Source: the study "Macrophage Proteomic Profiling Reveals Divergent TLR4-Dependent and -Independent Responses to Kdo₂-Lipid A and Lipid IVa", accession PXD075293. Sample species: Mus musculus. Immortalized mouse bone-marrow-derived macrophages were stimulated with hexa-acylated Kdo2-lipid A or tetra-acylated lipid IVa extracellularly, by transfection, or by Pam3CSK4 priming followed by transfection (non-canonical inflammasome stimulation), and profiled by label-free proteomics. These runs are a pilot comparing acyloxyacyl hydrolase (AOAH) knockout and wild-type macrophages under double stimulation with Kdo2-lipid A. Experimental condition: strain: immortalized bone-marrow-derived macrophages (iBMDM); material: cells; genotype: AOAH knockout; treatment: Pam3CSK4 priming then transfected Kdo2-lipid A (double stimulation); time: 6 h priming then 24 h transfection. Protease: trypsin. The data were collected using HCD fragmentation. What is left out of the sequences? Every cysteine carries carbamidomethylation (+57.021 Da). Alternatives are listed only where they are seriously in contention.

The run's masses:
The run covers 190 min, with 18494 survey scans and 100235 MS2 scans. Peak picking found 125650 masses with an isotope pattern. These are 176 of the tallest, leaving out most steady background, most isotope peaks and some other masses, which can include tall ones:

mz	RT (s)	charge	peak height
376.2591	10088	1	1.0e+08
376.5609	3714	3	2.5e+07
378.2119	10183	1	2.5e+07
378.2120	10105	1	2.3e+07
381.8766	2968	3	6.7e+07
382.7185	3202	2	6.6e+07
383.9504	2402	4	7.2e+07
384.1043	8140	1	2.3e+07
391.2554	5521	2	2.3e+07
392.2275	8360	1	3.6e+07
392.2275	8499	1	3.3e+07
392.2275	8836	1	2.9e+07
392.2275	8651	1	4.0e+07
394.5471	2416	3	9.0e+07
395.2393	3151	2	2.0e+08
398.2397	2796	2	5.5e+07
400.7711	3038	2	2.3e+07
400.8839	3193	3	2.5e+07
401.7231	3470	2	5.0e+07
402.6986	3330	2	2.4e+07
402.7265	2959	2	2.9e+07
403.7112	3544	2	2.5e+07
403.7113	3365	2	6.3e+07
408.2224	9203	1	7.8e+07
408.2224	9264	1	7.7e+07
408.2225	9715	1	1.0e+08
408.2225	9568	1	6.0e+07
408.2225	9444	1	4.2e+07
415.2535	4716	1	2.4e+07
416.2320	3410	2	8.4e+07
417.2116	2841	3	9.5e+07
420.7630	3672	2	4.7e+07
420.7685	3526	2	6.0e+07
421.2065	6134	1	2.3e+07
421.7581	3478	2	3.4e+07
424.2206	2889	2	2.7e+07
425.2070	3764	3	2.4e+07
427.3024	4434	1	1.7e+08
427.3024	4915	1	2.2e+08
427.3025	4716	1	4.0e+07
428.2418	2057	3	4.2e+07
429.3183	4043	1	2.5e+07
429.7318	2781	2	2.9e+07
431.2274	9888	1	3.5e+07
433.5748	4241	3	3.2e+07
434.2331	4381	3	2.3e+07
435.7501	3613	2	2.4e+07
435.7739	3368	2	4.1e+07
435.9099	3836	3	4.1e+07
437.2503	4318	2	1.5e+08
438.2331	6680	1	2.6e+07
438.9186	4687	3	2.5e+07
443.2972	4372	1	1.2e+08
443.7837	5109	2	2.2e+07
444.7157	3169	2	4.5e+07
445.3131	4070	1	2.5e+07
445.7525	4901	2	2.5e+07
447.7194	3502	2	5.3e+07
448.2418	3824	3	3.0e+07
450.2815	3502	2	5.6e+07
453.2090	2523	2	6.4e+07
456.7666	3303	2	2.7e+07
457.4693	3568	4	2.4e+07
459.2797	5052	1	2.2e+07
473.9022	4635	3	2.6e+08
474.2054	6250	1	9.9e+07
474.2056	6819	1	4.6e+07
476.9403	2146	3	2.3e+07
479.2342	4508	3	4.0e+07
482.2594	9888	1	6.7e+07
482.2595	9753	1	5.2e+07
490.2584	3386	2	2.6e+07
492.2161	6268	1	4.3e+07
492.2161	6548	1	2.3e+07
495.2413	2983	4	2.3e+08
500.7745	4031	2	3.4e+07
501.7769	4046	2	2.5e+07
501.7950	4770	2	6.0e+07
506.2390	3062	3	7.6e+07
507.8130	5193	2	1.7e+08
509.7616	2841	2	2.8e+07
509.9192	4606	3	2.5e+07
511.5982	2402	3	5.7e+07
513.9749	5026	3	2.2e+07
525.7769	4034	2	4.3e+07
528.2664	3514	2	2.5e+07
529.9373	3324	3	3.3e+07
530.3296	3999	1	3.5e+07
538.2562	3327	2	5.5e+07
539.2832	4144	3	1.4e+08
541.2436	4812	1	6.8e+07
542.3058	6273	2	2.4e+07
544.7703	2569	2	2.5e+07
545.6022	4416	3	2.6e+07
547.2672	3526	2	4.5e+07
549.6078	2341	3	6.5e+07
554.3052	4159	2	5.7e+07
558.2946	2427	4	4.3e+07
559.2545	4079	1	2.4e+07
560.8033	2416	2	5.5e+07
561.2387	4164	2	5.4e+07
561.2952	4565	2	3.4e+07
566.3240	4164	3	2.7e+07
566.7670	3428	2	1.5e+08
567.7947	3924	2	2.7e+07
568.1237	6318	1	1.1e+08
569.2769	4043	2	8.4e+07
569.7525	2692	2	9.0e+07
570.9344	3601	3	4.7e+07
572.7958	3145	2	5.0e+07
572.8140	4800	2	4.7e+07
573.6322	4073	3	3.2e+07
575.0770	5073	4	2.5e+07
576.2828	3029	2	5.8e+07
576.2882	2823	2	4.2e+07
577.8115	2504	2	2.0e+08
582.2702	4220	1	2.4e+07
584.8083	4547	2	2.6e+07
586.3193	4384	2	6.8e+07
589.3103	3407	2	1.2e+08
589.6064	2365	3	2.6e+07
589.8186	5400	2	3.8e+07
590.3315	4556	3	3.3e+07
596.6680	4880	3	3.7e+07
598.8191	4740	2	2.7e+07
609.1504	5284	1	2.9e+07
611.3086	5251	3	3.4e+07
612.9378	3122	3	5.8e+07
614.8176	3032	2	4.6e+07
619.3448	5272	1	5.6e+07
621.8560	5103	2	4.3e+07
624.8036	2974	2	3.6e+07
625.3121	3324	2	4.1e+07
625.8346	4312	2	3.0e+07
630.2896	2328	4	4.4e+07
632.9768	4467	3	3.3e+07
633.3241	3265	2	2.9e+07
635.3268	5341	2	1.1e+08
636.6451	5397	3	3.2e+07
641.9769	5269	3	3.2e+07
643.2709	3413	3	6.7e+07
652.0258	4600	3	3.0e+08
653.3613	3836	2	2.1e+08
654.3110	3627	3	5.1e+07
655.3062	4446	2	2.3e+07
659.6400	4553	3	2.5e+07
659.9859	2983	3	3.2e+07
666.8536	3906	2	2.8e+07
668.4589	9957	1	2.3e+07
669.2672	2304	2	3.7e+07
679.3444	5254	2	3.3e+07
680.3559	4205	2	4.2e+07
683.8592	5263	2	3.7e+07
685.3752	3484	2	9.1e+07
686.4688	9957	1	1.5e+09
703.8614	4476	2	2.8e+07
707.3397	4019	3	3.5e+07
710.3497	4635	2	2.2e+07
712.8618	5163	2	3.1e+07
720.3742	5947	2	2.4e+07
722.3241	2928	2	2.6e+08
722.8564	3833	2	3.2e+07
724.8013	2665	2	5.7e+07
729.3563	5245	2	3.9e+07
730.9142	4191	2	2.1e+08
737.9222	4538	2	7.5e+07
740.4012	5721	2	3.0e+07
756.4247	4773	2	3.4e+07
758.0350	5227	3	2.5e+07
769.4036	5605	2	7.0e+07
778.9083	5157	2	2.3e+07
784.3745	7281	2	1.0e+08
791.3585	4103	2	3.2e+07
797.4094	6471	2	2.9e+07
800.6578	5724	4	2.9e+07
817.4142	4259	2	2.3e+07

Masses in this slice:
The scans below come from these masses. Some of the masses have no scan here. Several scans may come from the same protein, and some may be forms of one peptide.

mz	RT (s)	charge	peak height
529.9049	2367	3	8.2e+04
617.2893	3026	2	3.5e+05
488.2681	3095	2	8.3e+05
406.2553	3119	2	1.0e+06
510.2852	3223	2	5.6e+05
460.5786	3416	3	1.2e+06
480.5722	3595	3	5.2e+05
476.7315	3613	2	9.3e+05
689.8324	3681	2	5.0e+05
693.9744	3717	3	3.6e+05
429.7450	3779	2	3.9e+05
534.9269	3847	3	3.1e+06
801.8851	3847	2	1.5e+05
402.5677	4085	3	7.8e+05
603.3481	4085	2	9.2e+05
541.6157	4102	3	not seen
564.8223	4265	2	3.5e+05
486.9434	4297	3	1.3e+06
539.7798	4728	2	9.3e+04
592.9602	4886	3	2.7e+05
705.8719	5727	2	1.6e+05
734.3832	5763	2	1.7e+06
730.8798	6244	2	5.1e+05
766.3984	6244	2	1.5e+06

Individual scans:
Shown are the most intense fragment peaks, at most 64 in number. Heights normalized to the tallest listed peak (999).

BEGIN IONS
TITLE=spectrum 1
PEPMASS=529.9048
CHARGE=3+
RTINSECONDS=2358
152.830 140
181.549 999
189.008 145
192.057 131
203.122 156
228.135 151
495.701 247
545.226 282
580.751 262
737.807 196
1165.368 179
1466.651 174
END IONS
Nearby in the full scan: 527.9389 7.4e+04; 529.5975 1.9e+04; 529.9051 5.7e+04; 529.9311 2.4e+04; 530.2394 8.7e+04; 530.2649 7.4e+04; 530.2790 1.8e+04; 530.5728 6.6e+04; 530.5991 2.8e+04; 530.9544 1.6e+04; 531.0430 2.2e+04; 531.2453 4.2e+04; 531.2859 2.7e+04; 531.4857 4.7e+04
ID: LNEAAVGNCAEHM[+15.9949]R (90%)
Peak assignments: 495.70: y8^2; 545.23: y9^2; 580.75: y10^2; 737.81: y13^2; 228.14: b2

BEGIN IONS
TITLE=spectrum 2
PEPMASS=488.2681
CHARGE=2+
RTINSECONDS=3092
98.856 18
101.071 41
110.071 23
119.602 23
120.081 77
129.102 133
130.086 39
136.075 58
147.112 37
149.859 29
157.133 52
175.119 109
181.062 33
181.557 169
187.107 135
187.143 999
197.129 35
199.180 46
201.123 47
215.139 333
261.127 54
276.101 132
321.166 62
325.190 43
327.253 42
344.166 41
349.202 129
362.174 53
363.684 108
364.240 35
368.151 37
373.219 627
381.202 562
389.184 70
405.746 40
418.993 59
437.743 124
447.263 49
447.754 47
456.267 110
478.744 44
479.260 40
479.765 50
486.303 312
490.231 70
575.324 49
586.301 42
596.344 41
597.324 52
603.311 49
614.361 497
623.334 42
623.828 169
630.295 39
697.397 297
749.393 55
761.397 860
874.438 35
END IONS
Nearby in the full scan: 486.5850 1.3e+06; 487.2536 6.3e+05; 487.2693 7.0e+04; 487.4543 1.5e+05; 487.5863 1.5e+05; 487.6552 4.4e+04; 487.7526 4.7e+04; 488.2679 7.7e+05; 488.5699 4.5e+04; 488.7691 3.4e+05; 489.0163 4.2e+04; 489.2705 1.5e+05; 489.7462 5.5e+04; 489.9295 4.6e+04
ID: TLM[+15.9949]QLPTR (99%)
Peak assignments: 175.12: y1; 373.22: y3; 486.30: y4; 614.36: y5; 761.40: y6; 381.20: y6^2; 437.74: y7^2; 215.14: b2; 362.17: b3; 490.23: b4; 603.31: b5; 697.40: y6-64; 349.20: y6-64^2; 405.75: y7-64^2; 197.13: b2-18; 344.17: b3-18; 187.14: a2; 575.32: a5; 456.27: precursor-64^2; 479.26: precursor-18^2; 261.13: LM[+15.9949] internal; 276.10: M[+15.9949]Q internal; 389.18: LM[+15.9949]Q internal; 101.07: imm. Q

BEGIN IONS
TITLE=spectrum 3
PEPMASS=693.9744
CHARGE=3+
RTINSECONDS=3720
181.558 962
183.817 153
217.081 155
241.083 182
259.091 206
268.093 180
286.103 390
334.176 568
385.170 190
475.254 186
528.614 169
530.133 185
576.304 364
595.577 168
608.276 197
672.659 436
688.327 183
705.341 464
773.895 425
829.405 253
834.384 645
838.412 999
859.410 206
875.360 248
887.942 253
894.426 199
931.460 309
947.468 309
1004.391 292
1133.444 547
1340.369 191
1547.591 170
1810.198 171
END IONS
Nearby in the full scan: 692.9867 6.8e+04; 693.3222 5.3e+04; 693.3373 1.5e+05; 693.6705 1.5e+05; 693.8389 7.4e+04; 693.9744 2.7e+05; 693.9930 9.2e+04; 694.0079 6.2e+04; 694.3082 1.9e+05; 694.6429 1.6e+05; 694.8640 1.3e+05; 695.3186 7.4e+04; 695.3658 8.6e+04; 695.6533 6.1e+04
ID: KTEEEEEEELEETAQEK (90%)
Peak assignments: 475.25: y4; 576.30: y5; 705.34: y6; 834.38: y7; 947.47: y8; 875.36: b7; 1004.39: b8; 1133.44: b9

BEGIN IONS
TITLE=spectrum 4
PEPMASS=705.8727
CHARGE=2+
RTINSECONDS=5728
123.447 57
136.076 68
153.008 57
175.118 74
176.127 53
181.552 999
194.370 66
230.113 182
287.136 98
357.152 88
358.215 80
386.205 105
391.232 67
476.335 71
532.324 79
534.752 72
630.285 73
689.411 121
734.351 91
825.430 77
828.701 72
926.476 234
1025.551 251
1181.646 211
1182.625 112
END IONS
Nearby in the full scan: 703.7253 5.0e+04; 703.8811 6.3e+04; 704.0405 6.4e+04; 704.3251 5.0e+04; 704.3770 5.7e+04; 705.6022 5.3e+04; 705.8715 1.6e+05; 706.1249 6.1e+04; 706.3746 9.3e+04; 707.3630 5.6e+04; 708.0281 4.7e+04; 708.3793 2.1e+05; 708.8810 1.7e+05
ID: TQGVVTNFEIFR (99%)
Peak assignments: 175.12: y1; 825.43: y6; 926.48: y7; 1025.55: y8; 1181.65: y10; 230.11: b2; 287.14: b3; 386.21: b4

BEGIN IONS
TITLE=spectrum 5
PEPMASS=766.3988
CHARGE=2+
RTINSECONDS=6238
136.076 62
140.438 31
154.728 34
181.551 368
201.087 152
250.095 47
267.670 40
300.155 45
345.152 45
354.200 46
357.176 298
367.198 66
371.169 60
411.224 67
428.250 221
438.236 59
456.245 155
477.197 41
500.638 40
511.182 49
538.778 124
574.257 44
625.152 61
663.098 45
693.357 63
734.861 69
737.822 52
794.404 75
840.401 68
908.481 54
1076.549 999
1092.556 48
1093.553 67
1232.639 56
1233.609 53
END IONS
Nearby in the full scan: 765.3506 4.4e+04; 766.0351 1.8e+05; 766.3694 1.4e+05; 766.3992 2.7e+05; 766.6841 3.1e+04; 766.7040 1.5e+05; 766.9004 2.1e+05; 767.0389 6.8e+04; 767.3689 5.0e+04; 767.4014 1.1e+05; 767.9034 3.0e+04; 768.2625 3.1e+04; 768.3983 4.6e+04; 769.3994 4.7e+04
ID: AEVGVPAEFGIWTR (90%)
Peak assignments: 1076.55: y9; 538.78: y9^2; 1232.64: y11; 201.09: b2; 300.16: b3; 357.18: b4; 456.25: b5; 438.24: b5-18; 428.25: a5

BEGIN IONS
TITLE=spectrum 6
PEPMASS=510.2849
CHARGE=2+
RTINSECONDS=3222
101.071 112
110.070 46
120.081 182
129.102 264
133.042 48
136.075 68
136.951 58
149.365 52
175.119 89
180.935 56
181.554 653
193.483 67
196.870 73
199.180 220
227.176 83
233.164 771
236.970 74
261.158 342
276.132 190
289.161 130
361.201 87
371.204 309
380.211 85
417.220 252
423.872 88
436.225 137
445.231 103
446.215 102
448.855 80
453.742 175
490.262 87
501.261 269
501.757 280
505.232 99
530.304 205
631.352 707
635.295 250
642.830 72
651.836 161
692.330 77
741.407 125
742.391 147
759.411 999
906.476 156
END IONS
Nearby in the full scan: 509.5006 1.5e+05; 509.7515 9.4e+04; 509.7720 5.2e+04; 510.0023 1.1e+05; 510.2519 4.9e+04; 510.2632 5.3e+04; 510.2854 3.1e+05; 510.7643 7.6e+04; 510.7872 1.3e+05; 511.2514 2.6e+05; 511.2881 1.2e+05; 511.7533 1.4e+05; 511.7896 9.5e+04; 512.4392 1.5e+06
ID: IFQTIQNR (99%)
Peak assignments: 175.12: y1; 289.16: y2; 417.22: y3; 530.30: y4; 631.35: y5; 759.41: y6; 380.21: y6^2; 906.48: y7; 453.74: y7^2; 261.16: b2; 490.26: b4; 741.41: y6-18; 742.39: y6-17; 445.23: y7-17^2; 371.20: b3-18; 233.16: a2; 276.13: FQ internal; 101.07: imm. Q; 120.08: imm. F

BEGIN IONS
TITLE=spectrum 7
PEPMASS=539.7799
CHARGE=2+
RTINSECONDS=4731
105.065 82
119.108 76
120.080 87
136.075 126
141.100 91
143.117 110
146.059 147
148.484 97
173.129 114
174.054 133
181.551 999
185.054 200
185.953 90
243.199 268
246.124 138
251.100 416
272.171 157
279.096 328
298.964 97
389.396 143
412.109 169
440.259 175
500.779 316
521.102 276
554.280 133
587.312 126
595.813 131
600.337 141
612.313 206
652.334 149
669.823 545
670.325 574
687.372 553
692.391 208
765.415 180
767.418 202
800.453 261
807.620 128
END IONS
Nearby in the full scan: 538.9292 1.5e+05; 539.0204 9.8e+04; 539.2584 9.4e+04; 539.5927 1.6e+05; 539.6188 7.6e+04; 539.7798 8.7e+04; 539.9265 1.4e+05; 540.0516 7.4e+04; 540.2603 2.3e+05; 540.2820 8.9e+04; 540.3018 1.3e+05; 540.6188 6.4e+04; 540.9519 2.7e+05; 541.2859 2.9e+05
ID: DYLSSLQPR (99%)
Peak assignments: 272.17: y2; 600.34: y5; 687.37: y6; 800.45: y7; 279.10: b2; 251.10: a2; 136.08: imm. Y

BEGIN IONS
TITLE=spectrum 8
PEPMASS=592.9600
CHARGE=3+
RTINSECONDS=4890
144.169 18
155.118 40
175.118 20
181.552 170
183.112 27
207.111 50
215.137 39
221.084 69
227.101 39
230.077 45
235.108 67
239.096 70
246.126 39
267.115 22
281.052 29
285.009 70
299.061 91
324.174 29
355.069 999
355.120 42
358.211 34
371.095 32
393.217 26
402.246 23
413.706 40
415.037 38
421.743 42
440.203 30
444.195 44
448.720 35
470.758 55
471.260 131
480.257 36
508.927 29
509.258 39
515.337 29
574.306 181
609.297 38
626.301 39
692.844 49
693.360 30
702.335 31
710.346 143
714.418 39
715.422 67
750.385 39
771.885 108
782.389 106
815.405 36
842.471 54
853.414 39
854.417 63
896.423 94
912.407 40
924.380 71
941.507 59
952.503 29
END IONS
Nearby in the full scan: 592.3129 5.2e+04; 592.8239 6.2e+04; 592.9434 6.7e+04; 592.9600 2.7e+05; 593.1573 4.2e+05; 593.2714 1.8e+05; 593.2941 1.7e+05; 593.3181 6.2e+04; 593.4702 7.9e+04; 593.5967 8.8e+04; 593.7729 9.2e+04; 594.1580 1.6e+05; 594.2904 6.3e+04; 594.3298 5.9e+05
ID: FSSAGDFLVAGVGQEHR (90%)
Peak assignments: 175.12: y1; 626.30: y5; 782.39: y7; 853.41: y8; 952.50: y9; 692.84: y13^2; 771.89: y15^2; 815.41: y16^2; 235.11: b2; 207.11: a2

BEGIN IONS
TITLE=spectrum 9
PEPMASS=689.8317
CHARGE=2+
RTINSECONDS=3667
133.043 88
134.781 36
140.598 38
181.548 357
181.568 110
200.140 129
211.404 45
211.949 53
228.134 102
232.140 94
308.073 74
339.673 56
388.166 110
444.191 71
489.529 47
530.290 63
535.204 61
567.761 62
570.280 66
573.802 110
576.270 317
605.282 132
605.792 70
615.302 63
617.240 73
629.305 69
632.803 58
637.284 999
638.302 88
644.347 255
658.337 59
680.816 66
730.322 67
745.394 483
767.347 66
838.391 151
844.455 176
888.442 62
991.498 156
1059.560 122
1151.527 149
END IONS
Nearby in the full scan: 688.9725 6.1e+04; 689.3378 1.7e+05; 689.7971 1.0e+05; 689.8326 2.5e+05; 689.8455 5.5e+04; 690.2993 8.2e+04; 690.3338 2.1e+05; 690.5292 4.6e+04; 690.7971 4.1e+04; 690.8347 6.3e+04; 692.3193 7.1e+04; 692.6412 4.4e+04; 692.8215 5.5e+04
ID: NLCM[+15.9949]VTGGANLGR (99%)
Peak assignments: 232.14: y2; 644.35: y7; 745.39: y8; 844.46: y9; 991.50: y10; 1151.53: y11; 576.27: y11^2; 632.80: y12^2; 228.13: b2; 388.17: b3; 535.20: b4; 567.76: y11-17^2; 617.24: b5-17; 200.14: a2; 680.82: precursor-18^2; 308.07: CM[+15.9949] internal; 133.04: imm. C(cam)

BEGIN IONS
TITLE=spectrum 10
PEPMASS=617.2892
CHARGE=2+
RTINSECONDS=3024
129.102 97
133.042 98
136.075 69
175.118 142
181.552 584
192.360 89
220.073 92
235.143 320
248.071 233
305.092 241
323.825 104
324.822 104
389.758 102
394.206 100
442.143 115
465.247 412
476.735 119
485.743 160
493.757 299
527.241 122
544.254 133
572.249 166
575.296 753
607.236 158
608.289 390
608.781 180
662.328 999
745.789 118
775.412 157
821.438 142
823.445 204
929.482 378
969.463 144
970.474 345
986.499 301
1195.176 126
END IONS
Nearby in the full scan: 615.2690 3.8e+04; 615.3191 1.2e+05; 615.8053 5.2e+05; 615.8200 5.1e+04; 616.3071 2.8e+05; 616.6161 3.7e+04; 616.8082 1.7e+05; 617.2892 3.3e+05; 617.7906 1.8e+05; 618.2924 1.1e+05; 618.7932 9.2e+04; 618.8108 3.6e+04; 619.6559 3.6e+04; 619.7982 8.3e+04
ID: CSGPGLSPGM[+15.9949]VR (99%)
Peak assignments: 175.12: y1; 575.30: y5; 662.33: y6; 775.41: y7; 929.48: y9; 465.25: y9^2; 986.50: y10; 493.76: y10^2; 248.07: b2; 305.09: b3; 572.25: b6; 133.04: a1; 220.07: a2; 544.25: a6; 608.29: precursor-18^2; 608.78: precursor-17^2

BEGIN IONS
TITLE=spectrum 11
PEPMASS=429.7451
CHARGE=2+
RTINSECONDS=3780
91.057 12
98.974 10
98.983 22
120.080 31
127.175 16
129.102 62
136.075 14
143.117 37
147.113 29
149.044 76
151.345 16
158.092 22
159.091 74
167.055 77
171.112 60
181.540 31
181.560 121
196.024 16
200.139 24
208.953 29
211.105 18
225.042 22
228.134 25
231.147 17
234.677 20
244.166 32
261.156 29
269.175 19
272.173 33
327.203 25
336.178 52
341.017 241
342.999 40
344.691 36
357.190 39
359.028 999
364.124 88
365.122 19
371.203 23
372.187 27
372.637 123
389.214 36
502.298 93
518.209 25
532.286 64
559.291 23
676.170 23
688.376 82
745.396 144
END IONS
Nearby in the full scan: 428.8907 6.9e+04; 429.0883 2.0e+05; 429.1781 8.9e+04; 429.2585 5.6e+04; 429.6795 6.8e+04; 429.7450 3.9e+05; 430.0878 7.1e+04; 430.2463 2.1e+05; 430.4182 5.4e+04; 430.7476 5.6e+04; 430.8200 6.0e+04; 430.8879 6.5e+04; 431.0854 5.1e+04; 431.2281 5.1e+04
ID: LGWIQNK (99%)
Peak assignments: 147.11: y1; 261.16: y2; 389.21: y3; 502.30: y4; 688.38: y5; 344.69: y5^2; 745.40: y6; 171.11: b2; 357.19: b3; 129.10: y1-18; 371.20: y3-18; 372.19: y3-17; 336.18: y5-17^2; 143.12: a2; 159.09: imm. W

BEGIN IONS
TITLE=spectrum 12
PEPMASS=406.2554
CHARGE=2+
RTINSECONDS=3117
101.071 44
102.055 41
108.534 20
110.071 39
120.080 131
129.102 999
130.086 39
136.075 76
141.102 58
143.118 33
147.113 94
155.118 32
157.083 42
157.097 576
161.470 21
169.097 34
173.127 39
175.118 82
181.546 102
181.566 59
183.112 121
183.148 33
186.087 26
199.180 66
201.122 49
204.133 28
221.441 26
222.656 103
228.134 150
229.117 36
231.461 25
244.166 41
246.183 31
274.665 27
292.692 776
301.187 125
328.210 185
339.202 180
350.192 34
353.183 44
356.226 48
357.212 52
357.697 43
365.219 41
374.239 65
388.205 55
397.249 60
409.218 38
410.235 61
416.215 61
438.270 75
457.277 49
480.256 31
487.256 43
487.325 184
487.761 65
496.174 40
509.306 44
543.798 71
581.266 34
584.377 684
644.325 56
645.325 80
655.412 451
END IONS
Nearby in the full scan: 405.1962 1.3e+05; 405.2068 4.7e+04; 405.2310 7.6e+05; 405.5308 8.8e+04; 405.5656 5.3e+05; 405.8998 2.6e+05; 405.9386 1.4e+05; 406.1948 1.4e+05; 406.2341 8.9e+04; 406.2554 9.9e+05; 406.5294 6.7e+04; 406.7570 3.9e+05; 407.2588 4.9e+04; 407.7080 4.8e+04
ID: GVAPLQVK (99%)
Peak assignments: 147.11: y1; 246.18: y2; 374.24: y3; 487.33: y4; 244.17: y4^2; 584.38: y5; 292.69: y5^2; 655.41: y6; 328.21: y6^2; 157.10: b2; 228.13: b3; 438.27: b5; 130.09: y1-17; 356.23: y3-18; 357.21: y3-17; 129.10: a2; 397.25: precursor-18^2; 141.10: AP-28 internal; 169.10: AP internal; 339.20: PLQ internal; 101.07: imm. Q

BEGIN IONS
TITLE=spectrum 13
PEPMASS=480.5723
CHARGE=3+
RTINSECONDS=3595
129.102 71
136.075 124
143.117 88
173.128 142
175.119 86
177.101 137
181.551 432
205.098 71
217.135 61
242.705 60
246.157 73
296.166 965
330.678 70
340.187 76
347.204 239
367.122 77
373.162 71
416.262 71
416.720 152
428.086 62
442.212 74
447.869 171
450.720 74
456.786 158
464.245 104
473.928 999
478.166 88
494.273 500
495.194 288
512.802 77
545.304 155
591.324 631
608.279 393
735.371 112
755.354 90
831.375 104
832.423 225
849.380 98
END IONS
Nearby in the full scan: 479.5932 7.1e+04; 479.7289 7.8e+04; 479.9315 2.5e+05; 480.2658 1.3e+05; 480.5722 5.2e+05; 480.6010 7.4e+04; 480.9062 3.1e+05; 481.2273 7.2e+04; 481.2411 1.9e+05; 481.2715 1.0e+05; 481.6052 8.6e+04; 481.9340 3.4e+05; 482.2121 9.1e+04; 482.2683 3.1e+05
ID: NDQHIPGSPFTAR (99%)
Peak assignments: 175.12: y1; 246.16: y2; 347.20: y3; 494.27: y4; 591.32: y5; 296.17: y5^2; 735.37: y7; 832.42: y8; 416.72: y8^2; 495.19: b4; 608.28: b5; 849.38: b8; 330.68: y6-18^2; 478.17: b4-17; 373.16: b7-17^2; 831.38: b8-18

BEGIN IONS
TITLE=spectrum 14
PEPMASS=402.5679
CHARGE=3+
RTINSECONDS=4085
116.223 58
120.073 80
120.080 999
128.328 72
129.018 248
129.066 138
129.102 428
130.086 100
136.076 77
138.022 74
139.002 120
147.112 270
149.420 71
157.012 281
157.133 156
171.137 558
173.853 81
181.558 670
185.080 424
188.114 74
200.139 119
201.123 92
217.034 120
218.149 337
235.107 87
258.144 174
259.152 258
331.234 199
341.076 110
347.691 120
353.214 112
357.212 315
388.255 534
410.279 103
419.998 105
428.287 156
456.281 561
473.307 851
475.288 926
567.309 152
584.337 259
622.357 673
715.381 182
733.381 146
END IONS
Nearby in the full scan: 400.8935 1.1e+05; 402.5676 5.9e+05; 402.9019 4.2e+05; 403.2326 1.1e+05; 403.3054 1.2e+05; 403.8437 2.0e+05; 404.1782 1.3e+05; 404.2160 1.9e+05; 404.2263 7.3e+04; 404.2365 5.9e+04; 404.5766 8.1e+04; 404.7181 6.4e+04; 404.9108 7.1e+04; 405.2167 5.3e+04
ID: KLDVQFSGLAK (99%)
Peak assignments: 147.11: y1; 218.15: y2; 331.23: y3; 388.26: y4; 475.29: y5; 622.36: y6; 357.21: b3; 456.28: b4; 584.34: b5; 129.10: y1-18; 130.09: y1-17; 200.14: y2-18; 201.12: y2-17; 733.38: y7-17; 567.31: b5-17; 428.29: a4; 235.11: FS internal; 258.14: SGL internal; 120.08: imm. F

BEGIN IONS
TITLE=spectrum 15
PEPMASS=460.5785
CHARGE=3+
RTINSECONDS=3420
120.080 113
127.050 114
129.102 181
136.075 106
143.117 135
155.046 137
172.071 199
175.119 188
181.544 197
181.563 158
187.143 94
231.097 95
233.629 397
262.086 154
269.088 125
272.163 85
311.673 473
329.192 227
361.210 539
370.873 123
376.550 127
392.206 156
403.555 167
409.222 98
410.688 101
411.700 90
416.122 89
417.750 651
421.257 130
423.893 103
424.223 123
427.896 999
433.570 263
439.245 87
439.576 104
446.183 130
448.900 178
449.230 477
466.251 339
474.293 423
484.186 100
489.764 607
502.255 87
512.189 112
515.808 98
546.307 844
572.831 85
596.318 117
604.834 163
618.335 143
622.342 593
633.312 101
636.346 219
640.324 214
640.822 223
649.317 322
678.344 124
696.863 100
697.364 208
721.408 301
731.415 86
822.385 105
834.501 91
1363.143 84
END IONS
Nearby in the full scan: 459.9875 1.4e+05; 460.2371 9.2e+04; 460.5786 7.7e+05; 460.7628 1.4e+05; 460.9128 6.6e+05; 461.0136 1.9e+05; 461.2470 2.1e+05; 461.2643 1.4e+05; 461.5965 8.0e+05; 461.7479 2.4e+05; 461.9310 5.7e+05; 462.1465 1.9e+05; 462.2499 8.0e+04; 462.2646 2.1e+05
ID: GNNM[+15.9949]LLVGVHGPR (99%)
Peak assignments: 175.12: y1; 329.19: y3; 466.25: y4; 233.63: y4^2; 622.34: y6; 311.67: y6^2; 721.41: y7; 361.21: y7^2; 834.50: y8; 417.75: y8^2; 474.29: y9^2; 604.83: y11^2; 403.56: y11^3; 172.07: b2; 449.23: y4-17; 572.83: y11-64^2; 596.32: y11-17^2; 155.05: b2-17; 269.09: b3-17; 416.12: b4-17; 439.25: precursor-64^3; 262.09: NM[+15.9949] internal; 439.58: precursor-64^3 13C

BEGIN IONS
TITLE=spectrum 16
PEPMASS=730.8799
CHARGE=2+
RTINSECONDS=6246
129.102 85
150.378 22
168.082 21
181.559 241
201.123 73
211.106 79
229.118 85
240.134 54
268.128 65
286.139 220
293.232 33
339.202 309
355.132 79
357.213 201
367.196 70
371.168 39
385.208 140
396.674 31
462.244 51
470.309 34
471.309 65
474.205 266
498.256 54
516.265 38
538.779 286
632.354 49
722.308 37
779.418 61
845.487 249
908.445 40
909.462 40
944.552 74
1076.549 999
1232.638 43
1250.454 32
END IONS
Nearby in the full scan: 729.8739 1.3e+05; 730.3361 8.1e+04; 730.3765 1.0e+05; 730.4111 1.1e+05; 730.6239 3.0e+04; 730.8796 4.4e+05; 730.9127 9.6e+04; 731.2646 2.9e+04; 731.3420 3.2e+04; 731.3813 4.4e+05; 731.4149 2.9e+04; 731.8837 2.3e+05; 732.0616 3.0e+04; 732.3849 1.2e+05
Compared with scan 5, the neutral mass is about 71.04 Da lighter. The two peak together, so the shorter may have broken off the longer in the ion source. Shared peaks include scan 5's y9, y9^2 and y11. Shifted by that mass: that scan's b3 to 229.12 (b2 here), b4 to 286.14 (b3 here), b5 to 385.21 (b4 here).
ID: EVGVPAEFGIWTR (99%)
Peak assignments: 462.24: y3; 632.35: y5; 779.42: y6; 1076.55: y9; 538.78: y9^2; 1232.64: y11; 229.12: b2; 286.14: b3; 385.21: b4; 211.11: b2-18; 268.13: b3-18; 367.20: b4-18; 201.12: a2; 357.21: a4

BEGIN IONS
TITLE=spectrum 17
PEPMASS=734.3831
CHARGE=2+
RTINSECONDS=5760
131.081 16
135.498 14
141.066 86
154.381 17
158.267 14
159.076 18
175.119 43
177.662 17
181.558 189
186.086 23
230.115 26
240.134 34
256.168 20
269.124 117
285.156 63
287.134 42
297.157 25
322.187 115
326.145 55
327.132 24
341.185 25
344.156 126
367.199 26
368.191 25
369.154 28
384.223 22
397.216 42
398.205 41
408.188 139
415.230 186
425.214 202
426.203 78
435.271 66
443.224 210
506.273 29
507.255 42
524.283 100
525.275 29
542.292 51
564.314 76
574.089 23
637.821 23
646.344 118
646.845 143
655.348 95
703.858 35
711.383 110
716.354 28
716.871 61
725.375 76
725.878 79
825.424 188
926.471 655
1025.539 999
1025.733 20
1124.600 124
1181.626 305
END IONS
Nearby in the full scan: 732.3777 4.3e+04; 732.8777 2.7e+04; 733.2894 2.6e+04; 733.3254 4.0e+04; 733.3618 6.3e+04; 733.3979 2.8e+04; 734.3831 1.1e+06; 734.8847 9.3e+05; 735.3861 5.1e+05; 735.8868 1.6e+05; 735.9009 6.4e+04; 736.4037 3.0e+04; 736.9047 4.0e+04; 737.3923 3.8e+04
Against scan 4, this peptide measures about 57.02 Da heavier. Recurring here: scan 4's y1, y6, y7, y8 and y10. Shifted by that mass: scan 4's b2 to 287.13 (b3 here), b3 to 344.16 (b4 here), b4 to 443.22 (b5 here).
ID: GTQGVVTNFEIFR (99%)
Peak assignments: 175.12: y1; 322.19: y2; 435.27: y3; 564.31: y4; 711.38: y5; 825.42: y6; 926.47: y7; 1025.54: y8; 1124.60: y9; 1181.63: y10; 655.35: y11^2; 159.08: b2; 287.13: b3; 344.16: b4; 443.22: b5; 542.29: b6; 646.34: y11-18^2; 141.07: b2-18; 269.12: b3-18; 326.15: b4-18; 327.13: b4-17; 425.21: b5-18; 524.28: b6-18; 131.08: a2; 415.23: a5; 725.38: precursor-18^2; 186.09: QG internal; 230.12: TQ internal; 256.17: GVV internal; 285.16: QGV internal; 384.22: QGVV internal; 646.85: y11-18^2 13C; 725.88: precursor-18^2 13C

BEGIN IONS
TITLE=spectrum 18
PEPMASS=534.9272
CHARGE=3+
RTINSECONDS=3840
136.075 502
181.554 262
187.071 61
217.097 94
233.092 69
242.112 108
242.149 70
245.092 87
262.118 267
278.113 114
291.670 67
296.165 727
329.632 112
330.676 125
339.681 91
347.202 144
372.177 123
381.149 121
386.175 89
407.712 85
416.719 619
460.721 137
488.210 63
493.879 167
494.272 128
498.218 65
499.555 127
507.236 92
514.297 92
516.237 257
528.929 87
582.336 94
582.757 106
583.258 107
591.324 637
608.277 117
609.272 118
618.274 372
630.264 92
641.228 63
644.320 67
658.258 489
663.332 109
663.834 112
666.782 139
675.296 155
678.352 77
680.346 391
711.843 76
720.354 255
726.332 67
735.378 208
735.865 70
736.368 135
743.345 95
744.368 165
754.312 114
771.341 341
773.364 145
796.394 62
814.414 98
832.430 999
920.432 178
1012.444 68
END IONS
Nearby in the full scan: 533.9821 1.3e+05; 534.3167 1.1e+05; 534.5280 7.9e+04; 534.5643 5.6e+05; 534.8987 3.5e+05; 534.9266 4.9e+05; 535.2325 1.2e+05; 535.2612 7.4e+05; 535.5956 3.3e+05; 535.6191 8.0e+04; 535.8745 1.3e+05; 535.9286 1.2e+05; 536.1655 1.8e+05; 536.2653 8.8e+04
Relative to scan 13, this peptide measures about 163.06 Da heavier. The peaks in common include that scan's y3, y4, y5, y5^2, y7, y8 and y8^2. Shifted by that mass: scan 13's b4 to 658.26 (b5 here), b5 to 771.34 (b6 here), b8 to 1012.44 (b9 here).
ID: YNDQHIPGSPFTAR (99%)
Peak assignments: 347.20: y3; 494.27: y4; 591.32: y5; 296.17: y5^2; 678.35: y6; 339.68: y6^2; 735.38: y7; 832.43: y8; 416.72: y8^2; 663.33: y12^2; 720.35: y13^2; 278.11: b2; 658.26: b5; 329.63: b5^2; 771.34: b6; 386.18: b6^2; 1012.44: b9; 330.68: y6-18^2; 814.41: y8-18; 407.71: y8-18^2; 711.84: y13-17^2; 641.23: b5-17; 754.31: b6-17; 498.22: b9-17^2; 630.26: a5; 743.35: a6; 242.11: PGS internal; 381.15: DQH internal; 136.08: imm. Y; 663.83: y12^2 13C

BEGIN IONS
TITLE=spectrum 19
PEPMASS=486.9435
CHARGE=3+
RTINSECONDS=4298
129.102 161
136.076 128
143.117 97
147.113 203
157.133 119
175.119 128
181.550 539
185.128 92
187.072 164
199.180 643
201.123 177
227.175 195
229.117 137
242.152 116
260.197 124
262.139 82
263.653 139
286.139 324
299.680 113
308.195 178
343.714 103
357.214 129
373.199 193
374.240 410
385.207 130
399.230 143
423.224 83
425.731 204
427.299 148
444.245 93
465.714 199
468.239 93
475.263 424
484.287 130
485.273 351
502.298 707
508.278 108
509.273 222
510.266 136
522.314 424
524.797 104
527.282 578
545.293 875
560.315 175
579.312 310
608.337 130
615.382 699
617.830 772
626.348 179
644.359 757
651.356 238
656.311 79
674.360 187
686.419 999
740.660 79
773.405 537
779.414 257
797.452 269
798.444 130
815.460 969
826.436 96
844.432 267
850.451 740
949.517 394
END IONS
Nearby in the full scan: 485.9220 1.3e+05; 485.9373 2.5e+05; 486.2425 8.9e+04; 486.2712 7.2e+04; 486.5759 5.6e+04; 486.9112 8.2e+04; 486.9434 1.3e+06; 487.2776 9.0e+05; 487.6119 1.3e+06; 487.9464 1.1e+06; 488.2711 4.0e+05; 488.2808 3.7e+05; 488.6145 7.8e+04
ID: KDLSTVEALQNLK (99%)
Peak assignments: 147.11: y1; 260.20: y2; 374.24: y3; 502.30: y4; 615.38: y5; 308.20: y5^2; 686.42: y6; 343.71: y6^2; 815.46: y7; 357.21: b3; 444.25: b4; 545.29: b5; 644.36: b6; 773.41: b7; 129.10: y1-18; 484.29: y4-18; 485.27: y4-17; 299.68: y5-17^2; 797.45: y7-18; 399.23: y7-18^2; 527.28: b5-18; 626.35: b6-18; 826.44: b8-18; 157.13: AL-28 internal; 185.13: AL internal; 201.12: LS internal; 229.12: DL internal; 242.15: LQ internal

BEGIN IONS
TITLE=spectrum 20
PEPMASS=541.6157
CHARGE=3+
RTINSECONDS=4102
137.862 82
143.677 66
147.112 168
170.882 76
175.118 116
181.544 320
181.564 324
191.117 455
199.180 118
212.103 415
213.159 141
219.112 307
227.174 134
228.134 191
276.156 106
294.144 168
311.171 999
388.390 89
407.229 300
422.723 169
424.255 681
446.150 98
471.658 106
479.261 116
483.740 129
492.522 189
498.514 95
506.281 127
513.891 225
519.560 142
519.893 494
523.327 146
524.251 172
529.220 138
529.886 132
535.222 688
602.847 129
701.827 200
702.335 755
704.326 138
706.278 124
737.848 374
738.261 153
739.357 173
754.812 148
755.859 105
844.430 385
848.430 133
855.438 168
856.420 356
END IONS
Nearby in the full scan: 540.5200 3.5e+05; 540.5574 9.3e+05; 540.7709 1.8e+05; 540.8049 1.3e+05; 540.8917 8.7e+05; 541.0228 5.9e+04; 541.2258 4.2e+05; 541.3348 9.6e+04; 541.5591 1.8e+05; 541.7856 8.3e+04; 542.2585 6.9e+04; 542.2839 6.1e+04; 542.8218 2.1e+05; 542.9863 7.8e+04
ID: no peptide assigned

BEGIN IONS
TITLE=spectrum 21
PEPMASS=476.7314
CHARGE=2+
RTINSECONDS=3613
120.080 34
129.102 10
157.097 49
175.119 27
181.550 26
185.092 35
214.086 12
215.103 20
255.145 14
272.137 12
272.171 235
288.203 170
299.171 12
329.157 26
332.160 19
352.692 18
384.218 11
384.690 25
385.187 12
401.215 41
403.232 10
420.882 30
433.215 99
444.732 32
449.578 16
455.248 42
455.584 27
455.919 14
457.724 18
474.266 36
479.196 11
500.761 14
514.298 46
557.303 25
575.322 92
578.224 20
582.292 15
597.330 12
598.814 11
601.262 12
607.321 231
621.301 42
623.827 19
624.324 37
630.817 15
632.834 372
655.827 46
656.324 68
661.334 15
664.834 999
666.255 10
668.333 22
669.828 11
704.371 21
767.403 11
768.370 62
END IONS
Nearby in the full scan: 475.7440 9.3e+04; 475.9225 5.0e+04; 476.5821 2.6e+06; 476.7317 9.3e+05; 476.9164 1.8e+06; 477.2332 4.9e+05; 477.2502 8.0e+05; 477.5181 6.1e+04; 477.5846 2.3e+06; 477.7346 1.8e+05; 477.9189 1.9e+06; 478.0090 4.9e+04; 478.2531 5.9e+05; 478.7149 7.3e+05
ID: SPFM[+15.9949]ADIR (99%)
Peak assignments: 175.12: y1; 288.20: y2; 403.23: y3; 474.27: y4; 621.30: y5; 768.37: y6; 384.69: y6^2; 433.22: y7^2; 185.09: b2; 332.16: b3; 479.20: b4; 557.30: y5-64; 704.37: y6-64; 352.69: y6-64^2; 401.22: y7-64^2; 601.26: b6-64; 157.10: a2; 444.73: precursor-64^2; 120.08: imm. F

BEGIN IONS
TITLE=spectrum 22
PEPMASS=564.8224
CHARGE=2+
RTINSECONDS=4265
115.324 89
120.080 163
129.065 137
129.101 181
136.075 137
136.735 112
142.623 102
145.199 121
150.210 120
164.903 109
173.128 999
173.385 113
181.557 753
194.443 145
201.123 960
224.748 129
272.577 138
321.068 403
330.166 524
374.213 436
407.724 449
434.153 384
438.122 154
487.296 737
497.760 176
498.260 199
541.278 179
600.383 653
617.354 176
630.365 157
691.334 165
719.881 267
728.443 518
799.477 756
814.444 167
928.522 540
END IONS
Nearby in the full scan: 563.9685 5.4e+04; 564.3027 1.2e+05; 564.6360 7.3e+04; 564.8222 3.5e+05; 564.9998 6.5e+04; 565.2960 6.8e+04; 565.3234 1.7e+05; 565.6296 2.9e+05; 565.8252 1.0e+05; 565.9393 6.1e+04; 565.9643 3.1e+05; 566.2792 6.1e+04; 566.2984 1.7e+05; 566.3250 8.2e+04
ID: SLEAQIIQAR (99%)
Peak assignments: 374.21: y3; 487.30: y4; 600.38: y5; 728.44: y6; 799.48: y7; 928.52: y8; 201.12: b2; 330.17: b3; 173.13: a2

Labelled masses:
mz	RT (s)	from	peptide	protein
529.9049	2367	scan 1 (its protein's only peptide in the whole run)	LNEAAVGNCAEHM[+15.9949]R	Chchd5 (rests on one peptide)
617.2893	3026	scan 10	CSGPGLSPGM[+15.9949]VR	Flna
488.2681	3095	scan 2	TLM[+15.9949]QLPTR	Eif3b
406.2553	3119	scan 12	GVAPLQVK	Flna
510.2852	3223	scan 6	IFQTIQNR	Ipo7
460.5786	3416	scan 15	GNNM[+15.9949]LLVGVHGPR	Flna
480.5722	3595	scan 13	NDQHIPGSPFTAR	Flna
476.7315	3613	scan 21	SPFM[+15.9949]ADIR	Flna
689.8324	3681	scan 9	NLCM[+15.9949]VTGGANLGR	Rps4x
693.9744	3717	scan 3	KTEEEEEEELEETAQEK	Rrp9
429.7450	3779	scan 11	LGWIQNK	Flna (or a close relative)
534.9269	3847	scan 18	YNDQHIPGSPFTAR	Flna
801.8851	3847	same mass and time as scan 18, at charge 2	YNDQHIPGSPFTAR	Flna
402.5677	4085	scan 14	KLDVQFSGLAK	Flna
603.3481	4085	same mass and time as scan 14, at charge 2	KLDVQFSGLAK	Flna
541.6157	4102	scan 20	unknown	-
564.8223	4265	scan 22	SLEAQIIQAR	Cc2d1b
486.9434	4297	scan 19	KDLSTVEALQNLK	Anp32e
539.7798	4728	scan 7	DYLSSLQPR	Thoc5
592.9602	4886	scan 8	FSSAGDFLVAGVGQEHR	Rrp9
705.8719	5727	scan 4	TQGVVTNFEIFR	Eif3b
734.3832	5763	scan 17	GTQGVVTNFEIFR	Eif3b
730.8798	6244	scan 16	EVGVPAEFGIWTR	Flna
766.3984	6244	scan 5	AEVGVPAEFGIWTR	Flna

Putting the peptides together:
- Scans 2, 4 and 17: 3 peptides of Eukaryotic translation initiation factor 3 subunit B (Eif3b, Q8JZQ9). These scans cover residues 483-490 and 525-537 of its 803 residues.
- Scans 3 and 8: 2 peptides of U3 small nucleolar RNA-interacting protein 2 (Rrp9, Q91WM3). These scans cover residues 62-78 and 429-445 of its 475 residues.
- Scans 5, 10, 11, 12, 13, 14, 15, 16, 18 and 21: 10 peptides of Filamin-A (Flna, Q8BTM8). These scans cover residues 173-179, 657-664, 906-916, 1453-1464, 1479-1486, 1938-1951, 2251-2264 and 2586-2598 of its 2647 residues. 1 of the peptides could also come from a close relative.